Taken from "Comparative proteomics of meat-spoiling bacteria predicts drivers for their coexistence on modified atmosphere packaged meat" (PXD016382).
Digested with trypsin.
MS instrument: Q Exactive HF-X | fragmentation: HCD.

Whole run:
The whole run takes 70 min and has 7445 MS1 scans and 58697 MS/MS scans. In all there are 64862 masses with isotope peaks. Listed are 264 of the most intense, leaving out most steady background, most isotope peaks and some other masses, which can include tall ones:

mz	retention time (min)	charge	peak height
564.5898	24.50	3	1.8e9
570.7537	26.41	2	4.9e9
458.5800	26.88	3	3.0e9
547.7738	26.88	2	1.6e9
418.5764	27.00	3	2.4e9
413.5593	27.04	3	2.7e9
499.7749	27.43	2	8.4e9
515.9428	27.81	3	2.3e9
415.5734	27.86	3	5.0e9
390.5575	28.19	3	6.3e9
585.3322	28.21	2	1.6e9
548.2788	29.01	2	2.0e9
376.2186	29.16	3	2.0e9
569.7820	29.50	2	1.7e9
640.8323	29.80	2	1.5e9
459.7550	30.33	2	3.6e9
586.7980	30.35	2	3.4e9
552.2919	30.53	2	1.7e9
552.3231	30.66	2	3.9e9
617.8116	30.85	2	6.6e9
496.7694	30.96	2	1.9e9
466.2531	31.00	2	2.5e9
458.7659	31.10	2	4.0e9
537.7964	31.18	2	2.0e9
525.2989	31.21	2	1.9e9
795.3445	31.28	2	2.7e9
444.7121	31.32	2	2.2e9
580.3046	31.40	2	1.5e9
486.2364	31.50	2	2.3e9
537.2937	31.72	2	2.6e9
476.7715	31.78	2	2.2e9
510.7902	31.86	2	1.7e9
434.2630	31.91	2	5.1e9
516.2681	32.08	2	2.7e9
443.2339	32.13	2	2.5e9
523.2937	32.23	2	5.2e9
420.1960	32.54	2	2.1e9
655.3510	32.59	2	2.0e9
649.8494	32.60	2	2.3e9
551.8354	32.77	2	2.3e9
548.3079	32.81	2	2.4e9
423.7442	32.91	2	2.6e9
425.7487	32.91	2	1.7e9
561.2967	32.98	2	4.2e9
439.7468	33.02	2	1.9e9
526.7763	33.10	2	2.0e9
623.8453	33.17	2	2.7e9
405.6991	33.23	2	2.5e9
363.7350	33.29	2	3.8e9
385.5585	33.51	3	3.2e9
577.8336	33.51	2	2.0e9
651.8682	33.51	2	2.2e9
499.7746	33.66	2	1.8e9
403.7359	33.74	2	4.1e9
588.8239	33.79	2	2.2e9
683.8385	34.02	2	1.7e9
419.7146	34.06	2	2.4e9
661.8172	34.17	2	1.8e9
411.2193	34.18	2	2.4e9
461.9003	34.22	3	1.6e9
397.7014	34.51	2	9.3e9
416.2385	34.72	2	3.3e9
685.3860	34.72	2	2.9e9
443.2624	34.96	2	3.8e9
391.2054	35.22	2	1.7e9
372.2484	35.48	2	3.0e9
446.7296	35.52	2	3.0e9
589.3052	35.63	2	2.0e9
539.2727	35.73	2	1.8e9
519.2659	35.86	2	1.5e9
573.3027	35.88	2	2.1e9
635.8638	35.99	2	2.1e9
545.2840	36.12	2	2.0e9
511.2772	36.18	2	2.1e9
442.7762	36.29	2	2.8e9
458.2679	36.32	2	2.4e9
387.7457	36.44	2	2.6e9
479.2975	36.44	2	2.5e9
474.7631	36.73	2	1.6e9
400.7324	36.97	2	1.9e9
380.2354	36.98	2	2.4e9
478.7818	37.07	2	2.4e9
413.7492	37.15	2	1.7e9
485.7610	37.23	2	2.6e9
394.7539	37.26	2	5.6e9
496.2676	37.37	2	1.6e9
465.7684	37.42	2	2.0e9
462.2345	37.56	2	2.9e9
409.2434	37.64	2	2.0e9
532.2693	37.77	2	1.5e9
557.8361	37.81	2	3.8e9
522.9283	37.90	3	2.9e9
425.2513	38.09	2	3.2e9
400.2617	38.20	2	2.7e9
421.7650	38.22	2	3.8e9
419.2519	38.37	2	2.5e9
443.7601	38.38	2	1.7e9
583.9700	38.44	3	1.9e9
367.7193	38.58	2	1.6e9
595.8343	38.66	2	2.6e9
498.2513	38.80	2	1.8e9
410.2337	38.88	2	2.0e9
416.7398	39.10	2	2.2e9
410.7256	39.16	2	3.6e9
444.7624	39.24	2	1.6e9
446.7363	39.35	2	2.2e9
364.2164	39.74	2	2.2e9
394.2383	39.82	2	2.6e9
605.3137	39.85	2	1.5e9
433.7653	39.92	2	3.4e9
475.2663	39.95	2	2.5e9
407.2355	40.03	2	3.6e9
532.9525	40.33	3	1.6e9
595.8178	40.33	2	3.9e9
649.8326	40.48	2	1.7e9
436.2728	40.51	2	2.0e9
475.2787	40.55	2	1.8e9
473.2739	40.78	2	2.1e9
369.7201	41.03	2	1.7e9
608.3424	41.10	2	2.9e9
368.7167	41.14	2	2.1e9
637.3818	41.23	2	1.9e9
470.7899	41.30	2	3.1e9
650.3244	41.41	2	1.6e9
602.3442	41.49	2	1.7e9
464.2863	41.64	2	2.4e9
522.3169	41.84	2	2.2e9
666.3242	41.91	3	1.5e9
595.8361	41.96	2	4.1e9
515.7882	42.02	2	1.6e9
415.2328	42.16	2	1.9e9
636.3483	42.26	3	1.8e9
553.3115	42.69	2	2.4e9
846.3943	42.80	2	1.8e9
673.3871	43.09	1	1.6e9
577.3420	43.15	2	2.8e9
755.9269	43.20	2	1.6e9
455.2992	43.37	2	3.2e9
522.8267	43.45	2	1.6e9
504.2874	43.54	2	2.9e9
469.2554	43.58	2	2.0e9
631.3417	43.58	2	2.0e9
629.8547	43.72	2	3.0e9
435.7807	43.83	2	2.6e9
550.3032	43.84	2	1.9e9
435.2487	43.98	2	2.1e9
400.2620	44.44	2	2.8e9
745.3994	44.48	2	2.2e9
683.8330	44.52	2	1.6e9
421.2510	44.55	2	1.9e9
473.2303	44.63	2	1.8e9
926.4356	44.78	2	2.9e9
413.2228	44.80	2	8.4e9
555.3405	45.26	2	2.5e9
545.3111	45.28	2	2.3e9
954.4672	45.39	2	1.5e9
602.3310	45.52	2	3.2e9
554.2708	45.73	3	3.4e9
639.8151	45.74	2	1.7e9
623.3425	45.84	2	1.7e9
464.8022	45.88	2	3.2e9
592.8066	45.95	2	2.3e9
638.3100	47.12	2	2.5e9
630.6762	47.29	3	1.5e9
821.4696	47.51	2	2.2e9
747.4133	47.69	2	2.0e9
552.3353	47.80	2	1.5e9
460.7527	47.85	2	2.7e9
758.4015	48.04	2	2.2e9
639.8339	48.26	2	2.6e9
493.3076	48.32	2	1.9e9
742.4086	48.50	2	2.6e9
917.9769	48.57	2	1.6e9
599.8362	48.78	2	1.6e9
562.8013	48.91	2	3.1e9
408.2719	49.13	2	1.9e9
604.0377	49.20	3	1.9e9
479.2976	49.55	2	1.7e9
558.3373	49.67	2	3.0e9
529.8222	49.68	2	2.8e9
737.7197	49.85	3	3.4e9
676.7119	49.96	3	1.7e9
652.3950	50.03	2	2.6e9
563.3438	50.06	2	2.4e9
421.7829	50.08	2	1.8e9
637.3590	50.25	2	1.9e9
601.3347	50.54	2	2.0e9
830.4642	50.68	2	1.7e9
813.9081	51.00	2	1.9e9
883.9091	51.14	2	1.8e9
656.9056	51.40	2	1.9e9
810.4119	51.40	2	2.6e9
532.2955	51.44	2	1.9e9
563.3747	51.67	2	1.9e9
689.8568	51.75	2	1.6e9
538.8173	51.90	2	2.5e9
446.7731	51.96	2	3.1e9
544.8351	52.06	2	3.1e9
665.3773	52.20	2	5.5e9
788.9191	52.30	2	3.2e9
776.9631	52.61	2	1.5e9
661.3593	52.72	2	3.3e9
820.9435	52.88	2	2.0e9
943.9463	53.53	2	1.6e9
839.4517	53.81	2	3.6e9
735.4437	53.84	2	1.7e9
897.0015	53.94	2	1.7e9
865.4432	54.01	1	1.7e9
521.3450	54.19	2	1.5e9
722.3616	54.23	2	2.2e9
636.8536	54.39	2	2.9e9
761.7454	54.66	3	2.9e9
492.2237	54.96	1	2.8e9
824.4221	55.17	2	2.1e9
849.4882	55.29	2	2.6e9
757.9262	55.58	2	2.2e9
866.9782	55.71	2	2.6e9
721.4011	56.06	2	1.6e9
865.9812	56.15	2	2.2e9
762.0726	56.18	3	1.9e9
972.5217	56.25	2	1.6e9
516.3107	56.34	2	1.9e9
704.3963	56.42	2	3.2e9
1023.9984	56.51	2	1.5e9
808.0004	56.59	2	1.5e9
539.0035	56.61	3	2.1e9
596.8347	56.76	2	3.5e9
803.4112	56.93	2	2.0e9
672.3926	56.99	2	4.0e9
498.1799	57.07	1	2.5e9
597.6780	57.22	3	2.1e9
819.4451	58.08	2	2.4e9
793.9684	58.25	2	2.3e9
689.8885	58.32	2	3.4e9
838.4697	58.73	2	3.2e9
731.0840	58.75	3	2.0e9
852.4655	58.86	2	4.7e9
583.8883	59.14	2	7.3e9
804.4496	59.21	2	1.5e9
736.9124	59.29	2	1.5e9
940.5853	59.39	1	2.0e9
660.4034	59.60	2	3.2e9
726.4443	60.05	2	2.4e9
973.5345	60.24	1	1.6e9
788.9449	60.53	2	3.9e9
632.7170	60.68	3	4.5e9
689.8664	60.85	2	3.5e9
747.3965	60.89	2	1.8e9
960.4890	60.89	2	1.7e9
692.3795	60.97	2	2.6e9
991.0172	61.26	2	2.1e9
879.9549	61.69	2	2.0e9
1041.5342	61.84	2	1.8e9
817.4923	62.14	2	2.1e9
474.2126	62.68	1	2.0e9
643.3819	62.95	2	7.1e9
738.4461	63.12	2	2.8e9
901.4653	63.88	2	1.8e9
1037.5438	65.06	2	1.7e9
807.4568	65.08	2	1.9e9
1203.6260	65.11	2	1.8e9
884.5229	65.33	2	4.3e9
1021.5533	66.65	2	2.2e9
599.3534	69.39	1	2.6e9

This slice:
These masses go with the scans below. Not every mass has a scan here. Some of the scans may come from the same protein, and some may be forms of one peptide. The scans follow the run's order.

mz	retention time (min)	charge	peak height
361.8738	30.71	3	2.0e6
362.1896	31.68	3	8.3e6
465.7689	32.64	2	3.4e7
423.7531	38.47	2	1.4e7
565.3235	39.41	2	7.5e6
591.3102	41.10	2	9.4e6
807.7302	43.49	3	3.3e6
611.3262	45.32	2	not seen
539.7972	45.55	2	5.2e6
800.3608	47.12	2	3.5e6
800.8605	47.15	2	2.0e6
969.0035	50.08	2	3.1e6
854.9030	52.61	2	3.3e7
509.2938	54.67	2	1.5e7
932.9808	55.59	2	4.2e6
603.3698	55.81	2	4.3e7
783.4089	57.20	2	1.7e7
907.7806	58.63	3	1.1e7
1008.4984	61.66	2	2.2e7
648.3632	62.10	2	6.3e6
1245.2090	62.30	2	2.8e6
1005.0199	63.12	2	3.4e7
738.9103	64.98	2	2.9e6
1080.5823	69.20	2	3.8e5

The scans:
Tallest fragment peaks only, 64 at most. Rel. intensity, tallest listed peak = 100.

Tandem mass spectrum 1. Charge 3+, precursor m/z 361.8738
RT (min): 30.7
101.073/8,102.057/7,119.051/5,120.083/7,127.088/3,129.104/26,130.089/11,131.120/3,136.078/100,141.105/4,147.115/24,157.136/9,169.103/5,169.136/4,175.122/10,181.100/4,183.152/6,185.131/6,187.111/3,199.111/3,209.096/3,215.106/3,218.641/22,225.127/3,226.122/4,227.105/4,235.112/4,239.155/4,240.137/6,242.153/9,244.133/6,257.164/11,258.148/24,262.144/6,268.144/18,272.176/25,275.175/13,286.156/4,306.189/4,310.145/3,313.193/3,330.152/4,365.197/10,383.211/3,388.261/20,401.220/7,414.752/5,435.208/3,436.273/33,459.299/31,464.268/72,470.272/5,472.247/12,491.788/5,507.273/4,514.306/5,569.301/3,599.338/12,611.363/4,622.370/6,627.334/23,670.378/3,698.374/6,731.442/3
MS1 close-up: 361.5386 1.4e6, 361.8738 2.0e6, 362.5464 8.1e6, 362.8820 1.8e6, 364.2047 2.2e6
Identified fragments: 175.122 (y1), 272.176 (y2), 401.220 (y3), 514.306 (y4), 611.363 (y5), 244.133 (b2), 472.247 (b4), 569.301 (b5), 383.211 (y3-18), 226.122 (b2-18), 227.105 (b2-17), 102.057 (imm E)
Peptide call: KDEVPIEPR selected as M+1
ID confidence: good, 90%
Protein: Citrate synthase (citZ, A0A1D2KCE5)

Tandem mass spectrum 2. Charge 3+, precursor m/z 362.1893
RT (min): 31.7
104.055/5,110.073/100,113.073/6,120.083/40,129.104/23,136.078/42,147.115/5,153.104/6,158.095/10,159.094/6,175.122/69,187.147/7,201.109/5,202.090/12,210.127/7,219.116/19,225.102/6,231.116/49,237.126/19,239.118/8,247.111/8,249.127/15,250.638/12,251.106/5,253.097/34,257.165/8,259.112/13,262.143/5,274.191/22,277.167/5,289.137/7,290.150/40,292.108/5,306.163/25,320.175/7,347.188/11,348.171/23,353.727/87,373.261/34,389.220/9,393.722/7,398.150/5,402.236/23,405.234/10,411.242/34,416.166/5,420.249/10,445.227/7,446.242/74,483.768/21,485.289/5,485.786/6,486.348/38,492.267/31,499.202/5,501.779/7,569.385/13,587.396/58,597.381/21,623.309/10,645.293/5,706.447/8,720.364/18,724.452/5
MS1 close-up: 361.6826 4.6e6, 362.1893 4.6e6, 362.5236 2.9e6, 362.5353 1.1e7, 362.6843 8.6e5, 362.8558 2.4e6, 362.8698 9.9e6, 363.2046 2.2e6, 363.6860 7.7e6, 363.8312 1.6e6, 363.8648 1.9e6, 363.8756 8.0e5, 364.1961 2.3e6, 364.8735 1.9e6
Identified fragments: 175.122 (y1), 306.163 (y2), 405.234 (y3), 492.267 (y4), 623.309 (y5), 720.364 (y6), 158.095 (y1-17), 289.137 (y2-17), 210.127 (b2-18), 347.188 (b3-18), 348.171 (b3-17), 445.227 (b4-17), 104.055 (imm M), 110.073 (imm H)
Peptide call: QVHPMSVMR
ID confidence: firm, 99%
Protein: Citrate synthase (citZ, A0A1D2KCE5)

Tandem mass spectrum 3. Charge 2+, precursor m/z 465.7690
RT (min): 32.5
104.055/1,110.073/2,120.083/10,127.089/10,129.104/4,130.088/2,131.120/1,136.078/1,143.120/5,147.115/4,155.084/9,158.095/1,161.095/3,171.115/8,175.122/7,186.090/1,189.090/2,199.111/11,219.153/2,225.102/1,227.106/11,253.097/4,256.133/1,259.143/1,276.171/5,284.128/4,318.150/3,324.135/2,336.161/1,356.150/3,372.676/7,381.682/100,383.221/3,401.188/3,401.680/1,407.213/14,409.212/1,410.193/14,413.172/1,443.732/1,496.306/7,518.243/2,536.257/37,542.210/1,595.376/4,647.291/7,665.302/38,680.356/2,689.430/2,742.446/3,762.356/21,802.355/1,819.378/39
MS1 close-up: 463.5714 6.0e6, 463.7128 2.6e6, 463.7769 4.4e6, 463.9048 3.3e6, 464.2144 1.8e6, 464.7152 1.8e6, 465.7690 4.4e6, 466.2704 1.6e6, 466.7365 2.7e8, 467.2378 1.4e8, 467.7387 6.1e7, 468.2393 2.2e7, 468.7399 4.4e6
Identified fragments: 175.122 (y1), 383.221 (y3), 496.306 (y4), 595.376 (y5), 742.446 (y6), 189.090 (b2), 336.161 (b3), 158.095 (y1-17), 318.150 (b3-18), 161.095 (a2), 110.073 (imm H), 120.083 (imm F)
Peptide call: TSFVIAHR
ID confidence: good, 90%
Protein: ABC transporter ATP-binding protein (BTBSAS_160006, A0A1D2L2S1)

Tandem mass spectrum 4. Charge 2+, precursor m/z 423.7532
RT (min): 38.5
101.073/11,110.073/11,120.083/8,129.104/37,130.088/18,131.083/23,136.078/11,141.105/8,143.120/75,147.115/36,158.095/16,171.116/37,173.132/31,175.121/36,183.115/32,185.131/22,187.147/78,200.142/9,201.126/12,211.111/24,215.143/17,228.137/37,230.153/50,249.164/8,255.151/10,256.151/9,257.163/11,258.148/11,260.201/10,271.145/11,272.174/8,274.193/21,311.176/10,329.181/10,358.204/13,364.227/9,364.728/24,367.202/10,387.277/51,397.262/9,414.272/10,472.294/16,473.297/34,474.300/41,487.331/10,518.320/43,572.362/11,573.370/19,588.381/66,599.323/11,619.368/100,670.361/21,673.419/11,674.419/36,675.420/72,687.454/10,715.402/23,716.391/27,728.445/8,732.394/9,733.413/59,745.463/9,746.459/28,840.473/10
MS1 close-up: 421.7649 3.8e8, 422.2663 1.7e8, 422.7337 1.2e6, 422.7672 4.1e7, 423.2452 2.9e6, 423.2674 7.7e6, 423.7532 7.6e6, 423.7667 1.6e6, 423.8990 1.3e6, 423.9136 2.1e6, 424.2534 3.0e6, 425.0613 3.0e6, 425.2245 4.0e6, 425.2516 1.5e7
Identified fragments: 175.121 (y1), 274.193 (y2), 387.277 (y3), 518.320 (y4), 619.368 (y5), 733.413 (y6), 228.137 (b2), 158.095 (y1-17), 257.163 (y2-17), 715.402 (y6-18), 716.391 (y6-17), 358.204 (y6-18^2), 211.111 (b2-17), 311.176 (b3-18), 200.142 (a2)
Peptide call: LNTMIVR
ID confidence: firm, 99%
Protein: 3-methyl-adenine DNA glycosylase I, constitutive (tag, A0A1D2K642)

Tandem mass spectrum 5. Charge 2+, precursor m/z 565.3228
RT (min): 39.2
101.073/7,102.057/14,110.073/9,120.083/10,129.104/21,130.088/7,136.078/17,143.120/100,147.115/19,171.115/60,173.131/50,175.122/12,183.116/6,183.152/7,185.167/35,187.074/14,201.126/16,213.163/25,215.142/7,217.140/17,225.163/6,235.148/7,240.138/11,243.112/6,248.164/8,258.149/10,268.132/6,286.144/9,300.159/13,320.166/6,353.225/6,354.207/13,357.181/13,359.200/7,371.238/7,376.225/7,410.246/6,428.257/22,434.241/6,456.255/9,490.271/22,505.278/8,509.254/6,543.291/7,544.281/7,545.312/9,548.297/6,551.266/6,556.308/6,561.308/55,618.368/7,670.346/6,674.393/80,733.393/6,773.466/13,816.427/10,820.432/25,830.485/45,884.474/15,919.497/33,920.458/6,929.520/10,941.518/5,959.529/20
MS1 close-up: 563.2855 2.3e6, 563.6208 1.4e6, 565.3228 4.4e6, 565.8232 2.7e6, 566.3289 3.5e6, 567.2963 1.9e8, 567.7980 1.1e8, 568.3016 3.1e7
Identified fragments: 147.115 (y1), 248.164 (y2), 376.225 (y3), 490.271 (y4), 561.308 (y5), 674.393 (y6), 773.466 (y7), 830.485 (y8), 959.529 (y9), 171.115 (b2), 300.159 (b3), 357.181 (b4), 456.255 (b5), 129.104 (y1-18), 130.088 (y1-17), 359.200 (y3-17), 543.291 (y5-18), 544.281 (y5-17), 941.518 (y9-18), 143.120 (a2), 428.257 (a5), 185.167 (int VI-28), 187.074 (int EG), 213.163 (int VI), 243.112 (int NQ), 268.132 (int EGV-18), 286.144 (int EGV), 101.073 (imm Q), 102.057 (imm E)
Peptide call: GLEGVIANQTK
ID confidence: firm, 99%
Protein: Citrate synthase (citZ, A0A1D2KCE5)

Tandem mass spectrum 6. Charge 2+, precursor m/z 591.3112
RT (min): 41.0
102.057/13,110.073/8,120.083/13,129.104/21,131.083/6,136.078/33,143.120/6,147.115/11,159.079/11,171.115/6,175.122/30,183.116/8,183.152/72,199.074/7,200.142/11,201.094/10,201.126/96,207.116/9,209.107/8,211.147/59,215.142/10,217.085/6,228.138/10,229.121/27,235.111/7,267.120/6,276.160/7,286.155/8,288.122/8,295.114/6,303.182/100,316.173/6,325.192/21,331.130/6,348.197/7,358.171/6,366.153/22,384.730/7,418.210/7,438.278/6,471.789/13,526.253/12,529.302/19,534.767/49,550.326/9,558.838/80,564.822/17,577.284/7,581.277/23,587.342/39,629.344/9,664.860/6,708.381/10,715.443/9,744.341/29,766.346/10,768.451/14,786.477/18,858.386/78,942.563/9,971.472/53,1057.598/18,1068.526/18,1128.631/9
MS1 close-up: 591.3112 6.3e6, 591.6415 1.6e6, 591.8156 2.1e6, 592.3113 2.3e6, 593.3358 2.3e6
Identified fragments: 175.122 (y1), 303.182 (y2), 418.210 (y3), 581.277 (y4), 744.341 (y5), 858.386 (y6), 971.472 (y7), 1068.526 (y8), 534.767 (y8^2), 211.147 (b2), 438.278 (b4), 286.155 (y2-17), 526.253 (y8-17^2), 183.152 (a2), 200.142 (int LN-28), 228.138 (int LN), 325.192 (int PLN), 766.346 (int PLNYYD), 136.078 (imm Y)
Peptide call: LPLNYYDQR
ID confidence: firm, 99%
Protein: ABC transporter ATP-binding protein (BTBSAS_160006, A0A1D2L2S1)

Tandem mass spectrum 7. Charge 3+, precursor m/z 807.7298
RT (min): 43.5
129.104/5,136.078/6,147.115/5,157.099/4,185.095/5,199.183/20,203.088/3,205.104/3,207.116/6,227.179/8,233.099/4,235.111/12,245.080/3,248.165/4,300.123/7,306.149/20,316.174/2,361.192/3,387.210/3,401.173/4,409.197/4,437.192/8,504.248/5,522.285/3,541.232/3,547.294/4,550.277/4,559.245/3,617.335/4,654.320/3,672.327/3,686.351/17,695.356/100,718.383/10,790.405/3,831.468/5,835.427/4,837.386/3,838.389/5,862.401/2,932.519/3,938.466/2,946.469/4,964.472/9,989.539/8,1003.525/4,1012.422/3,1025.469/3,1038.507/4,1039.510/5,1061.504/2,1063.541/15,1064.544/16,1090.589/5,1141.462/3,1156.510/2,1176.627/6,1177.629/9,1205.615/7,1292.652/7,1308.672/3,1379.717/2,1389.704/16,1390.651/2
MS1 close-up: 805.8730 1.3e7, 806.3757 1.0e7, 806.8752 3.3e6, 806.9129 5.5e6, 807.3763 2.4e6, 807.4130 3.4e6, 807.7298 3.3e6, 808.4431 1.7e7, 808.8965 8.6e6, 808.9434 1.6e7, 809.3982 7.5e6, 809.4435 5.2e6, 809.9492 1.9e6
Identified fragments: none made
Peptide call: unassigned

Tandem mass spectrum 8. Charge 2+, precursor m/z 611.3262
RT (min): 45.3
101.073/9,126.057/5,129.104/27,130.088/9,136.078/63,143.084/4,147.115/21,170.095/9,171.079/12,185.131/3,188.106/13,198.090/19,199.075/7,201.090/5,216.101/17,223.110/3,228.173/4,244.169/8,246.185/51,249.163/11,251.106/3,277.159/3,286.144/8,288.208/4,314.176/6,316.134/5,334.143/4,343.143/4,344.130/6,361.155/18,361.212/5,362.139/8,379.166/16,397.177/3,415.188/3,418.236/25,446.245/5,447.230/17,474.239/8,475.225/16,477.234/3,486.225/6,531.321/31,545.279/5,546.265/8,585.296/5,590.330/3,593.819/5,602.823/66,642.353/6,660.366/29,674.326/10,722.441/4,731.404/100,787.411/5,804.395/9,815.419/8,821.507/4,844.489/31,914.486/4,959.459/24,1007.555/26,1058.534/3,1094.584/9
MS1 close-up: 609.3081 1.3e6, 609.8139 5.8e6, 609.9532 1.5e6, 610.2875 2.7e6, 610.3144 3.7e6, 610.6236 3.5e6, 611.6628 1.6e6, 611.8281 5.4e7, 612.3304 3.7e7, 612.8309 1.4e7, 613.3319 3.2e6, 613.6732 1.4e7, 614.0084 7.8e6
Identified fragments: 147.115 (y1), 246.185 (y2), 361.212 (y3), 418.236 (y4), 531.321 (y5), 660.366 (y6), 731.404 (y7), 844.489 (y8), 129.104 (y1-18), 130.088 (y1-17), 228.173 (y2-18), 642.353 (y6-18), 286.144 (int IGD), 314.176 (int LAE), 415.188 (int EIGD)
Peptide call: MVM(ox)LAEIGDVK
ID confidence: tentative, 60%
Other possibilities: M(ox)VMLAEIGDVK - tentative, 40%
Too few site-determining ions to place the modification firmly.
Protein: Citrate synthase (citZ, A0A1D2KCE5)

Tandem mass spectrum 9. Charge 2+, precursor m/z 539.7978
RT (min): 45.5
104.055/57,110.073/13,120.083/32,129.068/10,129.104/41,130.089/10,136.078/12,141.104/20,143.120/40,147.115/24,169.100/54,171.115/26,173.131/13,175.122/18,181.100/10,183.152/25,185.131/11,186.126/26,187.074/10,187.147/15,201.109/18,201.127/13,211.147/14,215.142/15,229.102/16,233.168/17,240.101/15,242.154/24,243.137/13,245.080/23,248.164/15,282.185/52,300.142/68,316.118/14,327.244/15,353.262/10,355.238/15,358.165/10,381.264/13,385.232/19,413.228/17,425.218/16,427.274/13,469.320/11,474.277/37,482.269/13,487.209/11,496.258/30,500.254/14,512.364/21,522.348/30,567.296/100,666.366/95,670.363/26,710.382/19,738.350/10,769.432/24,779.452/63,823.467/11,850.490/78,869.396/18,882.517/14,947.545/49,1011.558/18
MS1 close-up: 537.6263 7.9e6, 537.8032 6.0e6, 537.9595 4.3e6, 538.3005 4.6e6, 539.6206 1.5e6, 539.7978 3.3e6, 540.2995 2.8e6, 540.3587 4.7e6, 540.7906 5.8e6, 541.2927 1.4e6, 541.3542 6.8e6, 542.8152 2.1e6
Identified fragments: 175.122 (y1), 425.218 (y3), 496.258 (y4), 567.296 (y5), 666.366 (y6), 779.452 (y7), 850.490 (y8), 947.545 (y9), 474.277 (y9^2), 229.102 (b2), 300.142 (b3), 413.228 (b4), 201.109 (a2), 385.232 (a4), 141.104 (int PA-28), 143.120 (int VA-28), 169.100 (int PA), 171.115 (int VA), 185.131 (int AL), 242.154 (int VAA), 282.185 (int PAL), 355.238 (int ALVA), 104.055 (imm M), 136.078 (imm Y)
Peptide call: MPALVAAYSR
ID confidence: firm, 99%
Protein: Citrate synthase (citZ, A0A1D2KCE5)

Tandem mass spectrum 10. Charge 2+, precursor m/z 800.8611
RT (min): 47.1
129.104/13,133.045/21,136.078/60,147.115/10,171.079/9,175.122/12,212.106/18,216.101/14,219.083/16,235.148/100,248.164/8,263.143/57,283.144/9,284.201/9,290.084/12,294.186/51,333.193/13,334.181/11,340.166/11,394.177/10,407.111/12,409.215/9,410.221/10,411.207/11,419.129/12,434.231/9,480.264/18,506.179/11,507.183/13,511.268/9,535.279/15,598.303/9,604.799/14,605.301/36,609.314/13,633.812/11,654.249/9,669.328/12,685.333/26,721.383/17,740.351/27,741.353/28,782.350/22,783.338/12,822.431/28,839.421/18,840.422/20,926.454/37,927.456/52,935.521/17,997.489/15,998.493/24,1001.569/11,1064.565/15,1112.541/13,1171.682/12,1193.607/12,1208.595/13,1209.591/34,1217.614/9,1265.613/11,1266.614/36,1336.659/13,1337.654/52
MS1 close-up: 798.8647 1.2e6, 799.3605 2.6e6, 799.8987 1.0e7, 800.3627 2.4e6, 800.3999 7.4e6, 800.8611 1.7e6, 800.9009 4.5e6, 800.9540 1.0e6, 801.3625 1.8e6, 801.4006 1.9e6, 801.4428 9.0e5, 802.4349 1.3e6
Identified fragments: 147.115 (y1), 248.164 (y2), 434.231 (y4), 535.279 (y5), 721.383 (y7), 822.431 (y8), 935.521 (y9), 1064.565 (y10), 1193.607 (y11), 407.111 (b3), 129.104 (y1-18), 219.083 (a2), 133.045 (imm C(cam))
Peptide call: DMC(cam)EELTSVTGETK selected as M+1
ID confidence: good, 90%
Protein: Citrate synthase (citZ, A0A1D2KCE5)

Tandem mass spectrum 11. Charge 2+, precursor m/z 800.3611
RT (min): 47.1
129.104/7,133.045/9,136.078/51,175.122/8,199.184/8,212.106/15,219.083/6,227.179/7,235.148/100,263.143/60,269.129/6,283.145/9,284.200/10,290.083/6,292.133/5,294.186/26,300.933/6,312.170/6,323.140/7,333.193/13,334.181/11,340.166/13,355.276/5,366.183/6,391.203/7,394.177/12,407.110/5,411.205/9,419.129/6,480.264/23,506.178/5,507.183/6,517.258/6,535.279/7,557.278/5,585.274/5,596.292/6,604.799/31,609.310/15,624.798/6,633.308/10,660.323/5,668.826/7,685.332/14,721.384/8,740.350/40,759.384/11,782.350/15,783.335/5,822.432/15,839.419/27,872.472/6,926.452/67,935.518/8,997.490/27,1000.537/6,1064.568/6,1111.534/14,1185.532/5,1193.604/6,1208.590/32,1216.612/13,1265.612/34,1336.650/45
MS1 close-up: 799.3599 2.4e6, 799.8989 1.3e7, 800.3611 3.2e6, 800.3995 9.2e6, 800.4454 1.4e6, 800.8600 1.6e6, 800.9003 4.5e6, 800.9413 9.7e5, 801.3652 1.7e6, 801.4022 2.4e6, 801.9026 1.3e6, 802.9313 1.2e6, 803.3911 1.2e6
Identified fragments: 535.279 (y5), 721.384 (y7), 822.432 (y8), 935.518 (y9), 1064.568 (y10), 1193.604 (y11), 407.110 (b3), 129.104 (y1-18), 219.083 (a2), 133.045 (imm C(cam))
Peptide call: DMC(cam)EELTSVTGETK
ID confidence: good, 90%
Protein: Citrate synthase (citZ, A0A1D2KCE5)
Likely co-fragmented peptide: YVAGPNASVMEFGTR [z=2] - 175.122 (y1), 263.143 (b2), 333.193 (y3), 334.181 (b3), 391.203 (b4), 480.264 (y4), 609.310 (y5), 740.350 (y6), 839.419 (y7), 926.452 (y8), 997.490 (y9), 1111.534 (y10), 1208.590 (y11), 1265.612 (y12), 1336.650 (y13)

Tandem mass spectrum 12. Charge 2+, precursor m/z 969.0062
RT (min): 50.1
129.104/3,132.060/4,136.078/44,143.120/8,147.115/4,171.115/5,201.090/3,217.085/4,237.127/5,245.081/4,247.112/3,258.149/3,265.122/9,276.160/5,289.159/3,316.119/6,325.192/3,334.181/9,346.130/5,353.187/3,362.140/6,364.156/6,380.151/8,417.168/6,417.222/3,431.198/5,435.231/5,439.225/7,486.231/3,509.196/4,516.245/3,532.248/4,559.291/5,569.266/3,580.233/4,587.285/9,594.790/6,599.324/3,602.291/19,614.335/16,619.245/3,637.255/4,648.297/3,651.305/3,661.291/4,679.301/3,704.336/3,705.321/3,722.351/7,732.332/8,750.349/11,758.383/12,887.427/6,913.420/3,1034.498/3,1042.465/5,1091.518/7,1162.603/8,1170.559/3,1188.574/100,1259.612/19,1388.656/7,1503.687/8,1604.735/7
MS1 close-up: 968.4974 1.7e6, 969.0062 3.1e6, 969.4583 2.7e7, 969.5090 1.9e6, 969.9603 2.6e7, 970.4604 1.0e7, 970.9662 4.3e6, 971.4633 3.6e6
Identified fragments: 614.335 (y5), 1162.603 (y10), 201.090 (b2), 364.156 (b3), 722.351 (y13-17^2), 516.245 (b5-18), 758.383 (b7-17), 136.078 (imm Y)
Peptide call: AEYIGQIGNTYIPVNER
ID confidence: good, 90%
Protein: Citrate synthase (citZ, A0A1D2KCE5)

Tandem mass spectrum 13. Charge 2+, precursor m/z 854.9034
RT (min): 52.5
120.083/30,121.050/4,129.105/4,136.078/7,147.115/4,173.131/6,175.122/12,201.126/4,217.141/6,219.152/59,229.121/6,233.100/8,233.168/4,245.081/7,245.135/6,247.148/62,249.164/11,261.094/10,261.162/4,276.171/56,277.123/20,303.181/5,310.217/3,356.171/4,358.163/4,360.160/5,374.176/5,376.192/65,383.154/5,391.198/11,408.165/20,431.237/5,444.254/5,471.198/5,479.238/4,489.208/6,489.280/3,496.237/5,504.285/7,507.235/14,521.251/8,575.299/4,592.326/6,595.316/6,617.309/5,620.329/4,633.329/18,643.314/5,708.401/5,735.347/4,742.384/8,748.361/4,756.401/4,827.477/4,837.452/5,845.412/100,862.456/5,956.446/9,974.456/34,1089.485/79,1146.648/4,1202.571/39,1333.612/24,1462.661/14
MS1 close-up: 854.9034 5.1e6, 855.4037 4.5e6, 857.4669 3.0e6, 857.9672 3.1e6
Identified fragments: 175.122 (y1), 276.171 (y2), 391.198 (y3), 504.285 (y4), 633.329 (y5), 748.361 (y6), 845.412 (y7), 974.456 (y8), 1089.485 (y9), 1202.571 (y10), 1333.612 (y11), 1462.661 (y12), 247.148 (b2), 376.192 (b3), 507.235 (b4), 735.347 (b6), 374.176 (y3-17), 956.446 (y8-18), 219.152 (a2), 479.238 (a4), 201.126 (int LD-28), 217.141 (int ML-28), 229.121 (int LD), 233.100 (int EM-28), 245.081 (int DE), 245.135 (int ML), 261.094 (int EM), 277.123 (int FE), 358.163 (int LDE), 408.165 (int FEM), 489.208 (int EMLD), 521.251 (int FEML), 120.083 (imm F)
Peptide call: VFEMLDEPDEIDTR
ID confidence: firm, 99%
Protein: ABC transporter ATP-binding protein (BTBSAS_160006, A0A1D2L2S1)

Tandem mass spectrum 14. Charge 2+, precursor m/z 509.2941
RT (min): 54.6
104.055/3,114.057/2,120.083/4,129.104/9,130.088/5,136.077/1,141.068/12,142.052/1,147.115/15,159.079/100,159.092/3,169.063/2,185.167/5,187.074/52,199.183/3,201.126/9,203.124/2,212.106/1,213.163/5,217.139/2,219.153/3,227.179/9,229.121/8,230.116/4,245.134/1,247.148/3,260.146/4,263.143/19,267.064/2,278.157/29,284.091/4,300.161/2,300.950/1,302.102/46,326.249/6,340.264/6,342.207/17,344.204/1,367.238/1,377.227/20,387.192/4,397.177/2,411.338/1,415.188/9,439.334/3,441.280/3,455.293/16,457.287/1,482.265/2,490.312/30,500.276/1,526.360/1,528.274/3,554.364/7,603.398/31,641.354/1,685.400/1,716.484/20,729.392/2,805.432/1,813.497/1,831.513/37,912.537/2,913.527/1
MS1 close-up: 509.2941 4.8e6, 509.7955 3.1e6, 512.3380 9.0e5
Identified fragments: 147.115 (y1), 278.157 (y2), 377.227 (y3), 490.312 (y4), 603.398 (y5), 716.484 (y6), 831.513 (y7), 187.074 (b2), 302.102 (b3), 415.188 (b4), 528.274 (b5), 641.354 (b6), 129.104 (y1-18), 130.088 (y1-17), 260.146 (y2-18), 813.497 (y7-18), 169.063 (b2-18), 284.091 (b3-18), 397.177 (b4-18), 159.079 (a2), 387.192 (a4), 500.276 (a5), 185.167 (int LV-28), 199.183 (int LI-28), 201.126 (int DL-28), 213.163 (int LV), 227.179 (int LI), 229.121 (int DL), 300.161 (int ADL), 326.249 (int ILV), 340.264 (int LIL), 342.207 (int DLI), 344.204 (int LVM), 439.334 (int LILV), 455.293 (int DLIL), 104.055 (imm M)
Peptide call: DADLILVMK
ID confidence: firm, 99%
Protein: ABC transporter ATP-binding protein (BTBSAS_160006, A0A1D2L2S1)

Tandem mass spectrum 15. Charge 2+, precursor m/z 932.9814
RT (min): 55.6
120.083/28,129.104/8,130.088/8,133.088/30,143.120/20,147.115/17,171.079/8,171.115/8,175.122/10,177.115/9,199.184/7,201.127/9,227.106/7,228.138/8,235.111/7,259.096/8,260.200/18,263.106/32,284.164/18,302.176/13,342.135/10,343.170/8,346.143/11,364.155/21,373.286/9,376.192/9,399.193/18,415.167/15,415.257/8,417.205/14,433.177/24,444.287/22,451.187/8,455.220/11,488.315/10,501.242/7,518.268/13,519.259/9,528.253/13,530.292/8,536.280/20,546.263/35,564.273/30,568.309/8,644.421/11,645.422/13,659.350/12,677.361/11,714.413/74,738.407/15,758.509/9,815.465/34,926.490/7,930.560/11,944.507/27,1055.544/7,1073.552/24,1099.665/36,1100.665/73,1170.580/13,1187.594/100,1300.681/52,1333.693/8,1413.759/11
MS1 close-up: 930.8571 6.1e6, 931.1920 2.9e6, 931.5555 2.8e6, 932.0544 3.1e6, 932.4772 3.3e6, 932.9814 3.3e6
Identified fragments: 147.115 (y1), 260.200 (y2), 373.286 (y3), 488.315 (y4), 714.413 (y6), 815.465 (y7), 944.507 (y8), 1073.552 (y9), 1187.594 (y10), 1300.681 (y11), 1413.759 (y12), 263.106 (b2), 364.155 (b3), 451.187 (b4), 564.273 (b5), 677.361 (b6), 129.104 (y1-18), 130.088 (y1-17), 926.490 (y8-18), 1055.544 (y9-18), 346.143 (b3-18), 433.177 (b4-18), 546.263 (b5-18), 659.350 (b6-18), 235.111 (a2), 536.280 (a5), 201.127 (int SL), 227.106 (int PE), 228.138 (int IN), 259.096 (int EE), 284.164 (int TSL-18), 302.176 (int TSL), 342.135 (int PED), 417.205 (int DTSL), 455.220 (int PEDI), 568.309 (int PEDII), 120.083 (imm F)
Peptide call: FDTSLINEETPEDIIK selected as M+1
ID confidence: firm, 99%
Protein: Phospholipase A2-like central domain-containing protein (BTBSAS_310003, A0A2X0RXP2)

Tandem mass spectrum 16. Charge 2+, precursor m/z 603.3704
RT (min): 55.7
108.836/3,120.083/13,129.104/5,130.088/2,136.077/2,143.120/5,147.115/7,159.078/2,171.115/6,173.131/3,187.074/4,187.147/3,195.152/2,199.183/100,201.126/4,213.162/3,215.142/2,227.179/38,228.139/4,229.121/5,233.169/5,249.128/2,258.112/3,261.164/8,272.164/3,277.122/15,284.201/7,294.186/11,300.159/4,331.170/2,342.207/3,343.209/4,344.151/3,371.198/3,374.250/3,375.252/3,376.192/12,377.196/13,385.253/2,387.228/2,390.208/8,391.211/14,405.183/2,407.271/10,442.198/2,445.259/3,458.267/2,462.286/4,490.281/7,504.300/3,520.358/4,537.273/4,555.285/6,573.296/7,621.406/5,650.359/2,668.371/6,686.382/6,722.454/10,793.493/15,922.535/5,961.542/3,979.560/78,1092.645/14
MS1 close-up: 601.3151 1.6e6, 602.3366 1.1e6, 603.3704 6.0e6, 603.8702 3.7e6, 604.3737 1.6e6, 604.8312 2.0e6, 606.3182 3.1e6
Identified fragments: 147.115 (y1), 294.186 (y2), 407.271 (y3), 520.358 (y4), 621.406 (y5), 722.454 (y6), 793.493 (y7), 922.535 (y8), 979.560 (y9), 490.281 (y9^2), 1092.645 (y10), 227.179 (b2), 284.201 (b3), 686.382 (b7), 129.104 (y1-18), 130.088 (y1-17), 961.542 (y9-18), 668.371 (b7-18), 199.183 (a2), 143.120 (int LG-28), 159.078 (int GE-28), 171.115 (int LG), 187.074 (int GE), 187.147 (int TL-28), 215.142 (int TL), 233.169 (int IF-28), 258.112 (int GEA), 261.164 (int IF), 300.159 (int LGE), 371.198 (int LGEA), 374.250 (int LIF), 387.228 (int ATTL), 120.083 (imm F)
Peptide call: ILGEATTLIFK
ID confidence: firm, 99%
Protein: ABC transporter ATP-binding protein (BTBSAS_160006, A0A1D2L2S1)

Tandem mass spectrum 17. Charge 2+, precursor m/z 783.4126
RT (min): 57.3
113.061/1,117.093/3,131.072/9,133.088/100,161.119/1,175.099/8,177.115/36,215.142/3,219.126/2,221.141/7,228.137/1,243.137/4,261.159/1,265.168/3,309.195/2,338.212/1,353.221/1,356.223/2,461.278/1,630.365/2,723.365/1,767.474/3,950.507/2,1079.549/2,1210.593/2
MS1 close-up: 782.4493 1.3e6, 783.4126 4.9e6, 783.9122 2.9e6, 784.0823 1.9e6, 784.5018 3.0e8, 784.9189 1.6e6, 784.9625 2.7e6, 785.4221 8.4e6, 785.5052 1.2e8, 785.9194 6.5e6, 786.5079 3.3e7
Identified fragments: 261.159 (y2), 461.278 (y4), 950.507 (y8), 1079.549 (y9), 1210.593 (y10), 243.137 (b2), 356.223 (b3), 338.212 (b3-18), 215.142 (a2)
Peptide call: ELLMENLDFTVNK
ID confidence: good, 90%
Protein: ABC transporter ATP-binding protein (BTBSAS_160006, A0A1D2L2S1)

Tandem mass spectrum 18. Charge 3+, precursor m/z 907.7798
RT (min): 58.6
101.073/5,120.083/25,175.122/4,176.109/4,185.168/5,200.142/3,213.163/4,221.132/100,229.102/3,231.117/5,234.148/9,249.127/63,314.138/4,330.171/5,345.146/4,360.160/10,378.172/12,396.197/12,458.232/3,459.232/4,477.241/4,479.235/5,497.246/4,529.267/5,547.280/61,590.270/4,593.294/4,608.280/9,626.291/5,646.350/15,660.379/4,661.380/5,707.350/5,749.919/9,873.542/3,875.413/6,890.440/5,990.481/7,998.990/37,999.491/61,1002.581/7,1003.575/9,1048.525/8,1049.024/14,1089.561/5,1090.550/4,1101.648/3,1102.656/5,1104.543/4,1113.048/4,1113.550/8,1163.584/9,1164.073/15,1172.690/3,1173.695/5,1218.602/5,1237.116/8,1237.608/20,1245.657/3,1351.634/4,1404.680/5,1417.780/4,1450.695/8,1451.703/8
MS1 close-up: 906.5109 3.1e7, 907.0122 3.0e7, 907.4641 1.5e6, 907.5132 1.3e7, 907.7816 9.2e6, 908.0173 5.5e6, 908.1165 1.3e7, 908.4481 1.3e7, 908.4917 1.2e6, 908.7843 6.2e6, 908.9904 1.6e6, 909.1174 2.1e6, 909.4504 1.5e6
Identified fragments: 234.148 (y2), 547.280 (y5), 646.350 (y6), 1089.561 (y10), 1218.602 (y11), 1404.680 (y12), 998.990 (y17^2), 1048.525 (y18^2), 1113.048 (y19^2), 1237.116 (y21^2), 249.127 (b2), 396.197 (b3), 497.246 (b4), 626.291 (b5), 529.267 (y5-18), 990.481 (y17-17^2), 1104.543 (y19-17^2), 231.117 (b2-18), 479.235 (b4-18), 608.280 (b5-18), 707.350 (b6-18), 221.132 (a2), 229.102 (int PM), 314.138 (int PSE), 330.171 (int TEV), 360.160 (int FTE-18), 378.172 (int FTE), 458.232 (int ETIN), 477.241 (int FTEV), 593.294 (int PMINH), 120.083 (imm F), 999.491 (y17^2+i), 1049.024 (y18^2+i), 1113.550 (y19^2+i), 1237.608 (y21^2+i)
Peptide call: TFFTEVPMINHWETINDVPSESK
ID confidence: firm, 99%
Protein: 3-methyl-adenine DNA glycosylase I, constitutive (tag, A0A1D2K642)

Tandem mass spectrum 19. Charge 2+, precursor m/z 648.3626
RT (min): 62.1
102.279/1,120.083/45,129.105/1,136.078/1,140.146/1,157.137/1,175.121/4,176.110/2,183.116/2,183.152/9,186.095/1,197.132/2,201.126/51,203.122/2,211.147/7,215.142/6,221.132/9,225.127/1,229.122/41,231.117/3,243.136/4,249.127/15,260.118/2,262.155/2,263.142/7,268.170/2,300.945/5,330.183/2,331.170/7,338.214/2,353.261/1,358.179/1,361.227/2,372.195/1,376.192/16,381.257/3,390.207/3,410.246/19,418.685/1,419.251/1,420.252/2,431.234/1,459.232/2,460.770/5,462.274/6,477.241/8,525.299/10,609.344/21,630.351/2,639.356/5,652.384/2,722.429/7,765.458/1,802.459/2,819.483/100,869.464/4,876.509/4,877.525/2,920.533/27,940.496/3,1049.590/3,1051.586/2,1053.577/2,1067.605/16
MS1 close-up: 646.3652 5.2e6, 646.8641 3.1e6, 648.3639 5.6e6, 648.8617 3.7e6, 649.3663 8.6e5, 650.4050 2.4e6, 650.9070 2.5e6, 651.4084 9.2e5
Identified fragments: 175.121 (y1), 262.155 (y2), 361.227 (y3), 462.274 (y4), 609.344 (y5), 722.429 (y6), 819.483 (y7), 410.246 (y7^2), 920.533 (y8), 460.770 (y8^2), 1067.605 (y9), 229.122 (b2), 376.192 (b3), 477.241 (b4), 802.459 (y7-17), 1049.590 (y9-18), 525.299 (y9-18^2), 358.179 (b3-18), 459.232 (b4-18), 201.126 (a2), 639.356 (prec-18^2), 183.152 (int PI-28), 211.147 (int PI), 221.132 (int FT-28), 231.117 (int FT-18), 249.127 (int FT), 120.083 (imm F)
Peptide call: DLFTPIFTVSR
ID confidence: firm, 99%
Protein: Citrate synthase (citZ, A0A1D2KCE5)

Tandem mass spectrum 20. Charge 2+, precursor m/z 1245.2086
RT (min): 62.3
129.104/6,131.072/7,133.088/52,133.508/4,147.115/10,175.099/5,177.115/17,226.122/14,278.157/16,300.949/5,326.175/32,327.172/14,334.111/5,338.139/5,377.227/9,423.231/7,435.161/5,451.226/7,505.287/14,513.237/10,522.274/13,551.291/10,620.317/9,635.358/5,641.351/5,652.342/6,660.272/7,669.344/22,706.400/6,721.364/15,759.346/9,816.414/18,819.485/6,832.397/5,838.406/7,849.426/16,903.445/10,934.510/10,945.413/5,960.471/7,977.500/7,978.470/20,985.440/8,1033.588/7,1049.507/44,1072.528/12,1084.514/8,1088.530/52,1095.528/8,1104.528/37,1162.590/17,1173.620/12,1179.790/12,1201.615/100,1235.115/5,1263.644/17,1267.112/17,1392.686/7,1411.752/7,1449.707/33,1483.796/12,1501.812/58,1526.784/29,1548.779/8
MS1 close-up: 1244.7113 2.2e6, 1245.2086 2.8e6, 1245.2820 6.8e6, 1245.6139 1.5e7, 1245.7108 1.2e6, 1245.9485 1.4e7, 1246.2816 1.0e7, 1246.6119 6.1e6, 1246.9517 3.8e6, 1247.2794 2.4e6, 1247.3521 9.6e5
Identified fragments: none made
Peptide call: unassigned

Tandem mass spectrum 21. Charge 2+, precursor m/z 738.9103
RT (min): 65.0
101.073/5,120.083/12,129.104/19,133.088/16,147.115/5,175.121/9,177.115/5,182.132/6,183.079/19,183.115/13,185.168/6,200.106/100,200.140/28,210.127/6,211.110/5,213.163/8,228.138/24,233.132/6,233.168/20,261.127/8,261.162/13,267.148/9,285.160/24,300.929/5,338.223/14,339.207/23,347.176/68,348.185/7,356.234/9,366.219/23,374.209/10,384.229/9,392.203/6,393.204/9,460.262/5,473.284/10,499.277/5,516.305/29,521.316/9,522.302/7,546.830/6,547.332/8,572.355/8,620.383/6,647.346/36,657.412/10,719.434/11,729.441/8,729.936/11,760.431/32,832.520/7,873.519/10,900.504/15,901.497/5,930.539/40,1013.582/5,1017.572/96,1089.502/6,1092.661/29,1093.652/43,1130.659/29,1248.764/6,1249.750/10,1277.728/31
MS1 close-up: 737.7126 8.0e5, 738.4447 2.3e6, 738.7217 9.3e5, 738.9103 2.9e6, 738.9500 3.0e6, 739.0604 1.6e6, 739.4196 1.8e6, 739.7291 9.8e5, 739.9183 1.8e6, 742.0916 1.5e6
Identified fragments: 175.121 (y1), 516.305 (y4), 647.346 (y5), 760.431 (y6), 873.519 (y7), 930.539 (y8), 1017.572 (y9), 1130.659 (y10), 1277.728 (y11), 200.106 (b2), 347.176 (b3), 460.262 (b4), 499.277 (y4-17), 183.079 (b2-17), 233.168 (int FI-28), 261.162 (int FI), 101.073 (imm Q), 120.083 (imm F)
Peptide call: AQFISGLIMPLMR
ID confidence: good, 90%
Protein: ABC transporter ATP-binding protein (BTBSAS_160006, A0A1D2L2S1)

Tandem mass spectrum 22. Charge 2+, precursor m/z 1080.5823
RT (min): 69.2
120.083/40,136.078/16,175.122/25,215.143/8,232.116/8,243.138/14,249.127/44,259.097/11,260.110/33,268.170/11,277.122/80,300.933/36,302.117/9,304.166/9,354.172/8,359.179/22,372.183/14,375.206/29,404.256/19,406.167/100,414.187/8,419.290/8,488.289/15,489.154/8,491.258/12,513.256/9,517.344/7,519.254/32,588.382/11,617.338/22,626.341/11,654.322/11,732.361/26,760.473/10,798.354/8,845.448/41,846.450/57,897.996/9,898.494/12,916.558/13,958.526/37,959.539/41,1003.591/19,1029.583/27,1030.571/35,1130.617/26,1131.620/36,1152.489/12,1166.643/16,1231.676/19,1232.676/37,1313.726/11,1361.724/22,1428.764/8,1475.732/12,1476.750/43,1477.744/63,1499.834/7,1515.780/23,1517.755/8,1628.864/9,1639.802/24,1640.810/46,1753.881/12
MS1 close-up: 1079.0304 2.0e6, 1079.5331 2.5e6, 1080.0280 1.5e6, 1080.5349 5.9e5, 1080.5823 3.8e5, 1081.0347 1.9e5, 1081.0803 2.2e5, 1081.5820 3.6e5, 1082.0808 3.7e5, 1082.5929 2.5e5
Identified fragments: 404.256 (y4), 517.344 (y5), 588.382 (y6), 760.473 (y8), 916.558 (y10), 1003.591 (y11), 1166.643 (y12), 1313.726 (y13), 1428.764 (y14), 1515.780 (y15), 1628.864 (y16), 260.110 (b2), 359.179 (b3), 513.256 (b5-18), 626.341 (b6-18), 232.116 (a2), 120.083 (imm F), 136.078 (imm Y)
Peptide call: VC(cam)VATLSDFYSGVTAAIGSLK selected as M+1
ID confidence: good, 90%
Protein: Citrate synthase (citZ, A0A1D2KCE5)

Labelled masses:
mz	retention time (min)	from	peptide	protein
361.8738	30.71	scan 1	KDEVPIEPR selected as M+1	citZ
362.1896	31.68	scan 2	QVHPMSVMR	citZ
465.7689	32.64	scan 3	TSFVIAHR	ABC transporter ATP-binding protein (A0A1D2L2S1)
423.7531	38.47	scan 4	LNTMIVR	tag
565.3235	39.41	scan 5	GLEGVIANQTK	citZ
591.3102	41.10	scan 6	LPLNYYDQR	ABC transporter ATP-binding protein (A0A1D2L2S1)
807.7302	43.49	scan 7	unknown	-
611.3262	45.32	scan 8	MVM(ox)LAEIGDVK (site uncertain)	citZ
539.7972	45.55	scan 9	MPALVAAYSR	citZ
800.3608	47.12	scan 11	DMC(cam)EELTSVTGETK	citZ
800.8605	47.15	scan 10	DMC(cam)EELTSVTGETK selected as M+1	citZ
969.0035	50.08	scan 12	AEYIGQIGNTYIPVNER	citZ
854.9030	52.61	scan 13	VFEMLDEPDEIDTR	ABC transporter ATP-binding protein (A0A1D2L2S1)
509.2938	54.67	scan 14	DADLILVMK	ABC transporter ATP-binding protein (A0A1D2L2S1)
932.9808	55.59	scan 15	FDTSLINEETPEDIIK selected as M+1	Phospholipase A2-like central domain-containing protein (A0A2X0RXP2)
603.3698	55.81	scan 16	ILGEATTLIFK	ABC transporter ATP-binding protein (A0A1D2L2S1)
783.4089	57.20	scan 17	ELLMENLDFTVNK	ABC transporter ATP-binding protein (A0A1D2L2S1)
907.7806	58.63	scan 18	TFFTEVPMINHWETINDVPSESK	tag
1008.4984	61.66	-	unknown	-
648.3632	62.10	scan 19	DLFTPIFTVSR	citZ
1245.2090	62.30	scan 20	unknown	-
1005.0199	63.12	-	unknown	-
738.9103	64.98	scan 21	AQFISGLIMPLMR	ABC transporter ATP-binding protein (A0A1D2L2S1)
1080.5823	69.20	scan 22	VC(cam)VATLSDFYSGVTAAIGSLK selected as M+1	citZ

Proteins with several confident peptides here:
- Scans 1, 2, 5, 8, 9, 10, 11, 12, 19 and 22: 9 peptides of Citrate synthase (citZ, A0A1D2KCE5). These scans cover residues 7-17, 88-96, 128-137, 140-148, 195-215, 227-237, 273-286, 324-334 and 356-372 of its 372 residues.
- Scans 3, 6, 13, 14, 16, 17 and 21: 7 peptides of ABC transporter ATP-binding protein (BTBSAS_160006, A0A1D2L2S1). These scans cover residues 56-66, 127-135, 260-272, 334-347, 375-387, 549-556 and 562-570 of its 602 residues.
- Scans 4 and 18: 2 peptides of 3-methyl-adenine DNA glycosylase I, constitutive (tag, A0A1D2K642). These scans cover residues 82-88 and 119-141 of its 188 residues.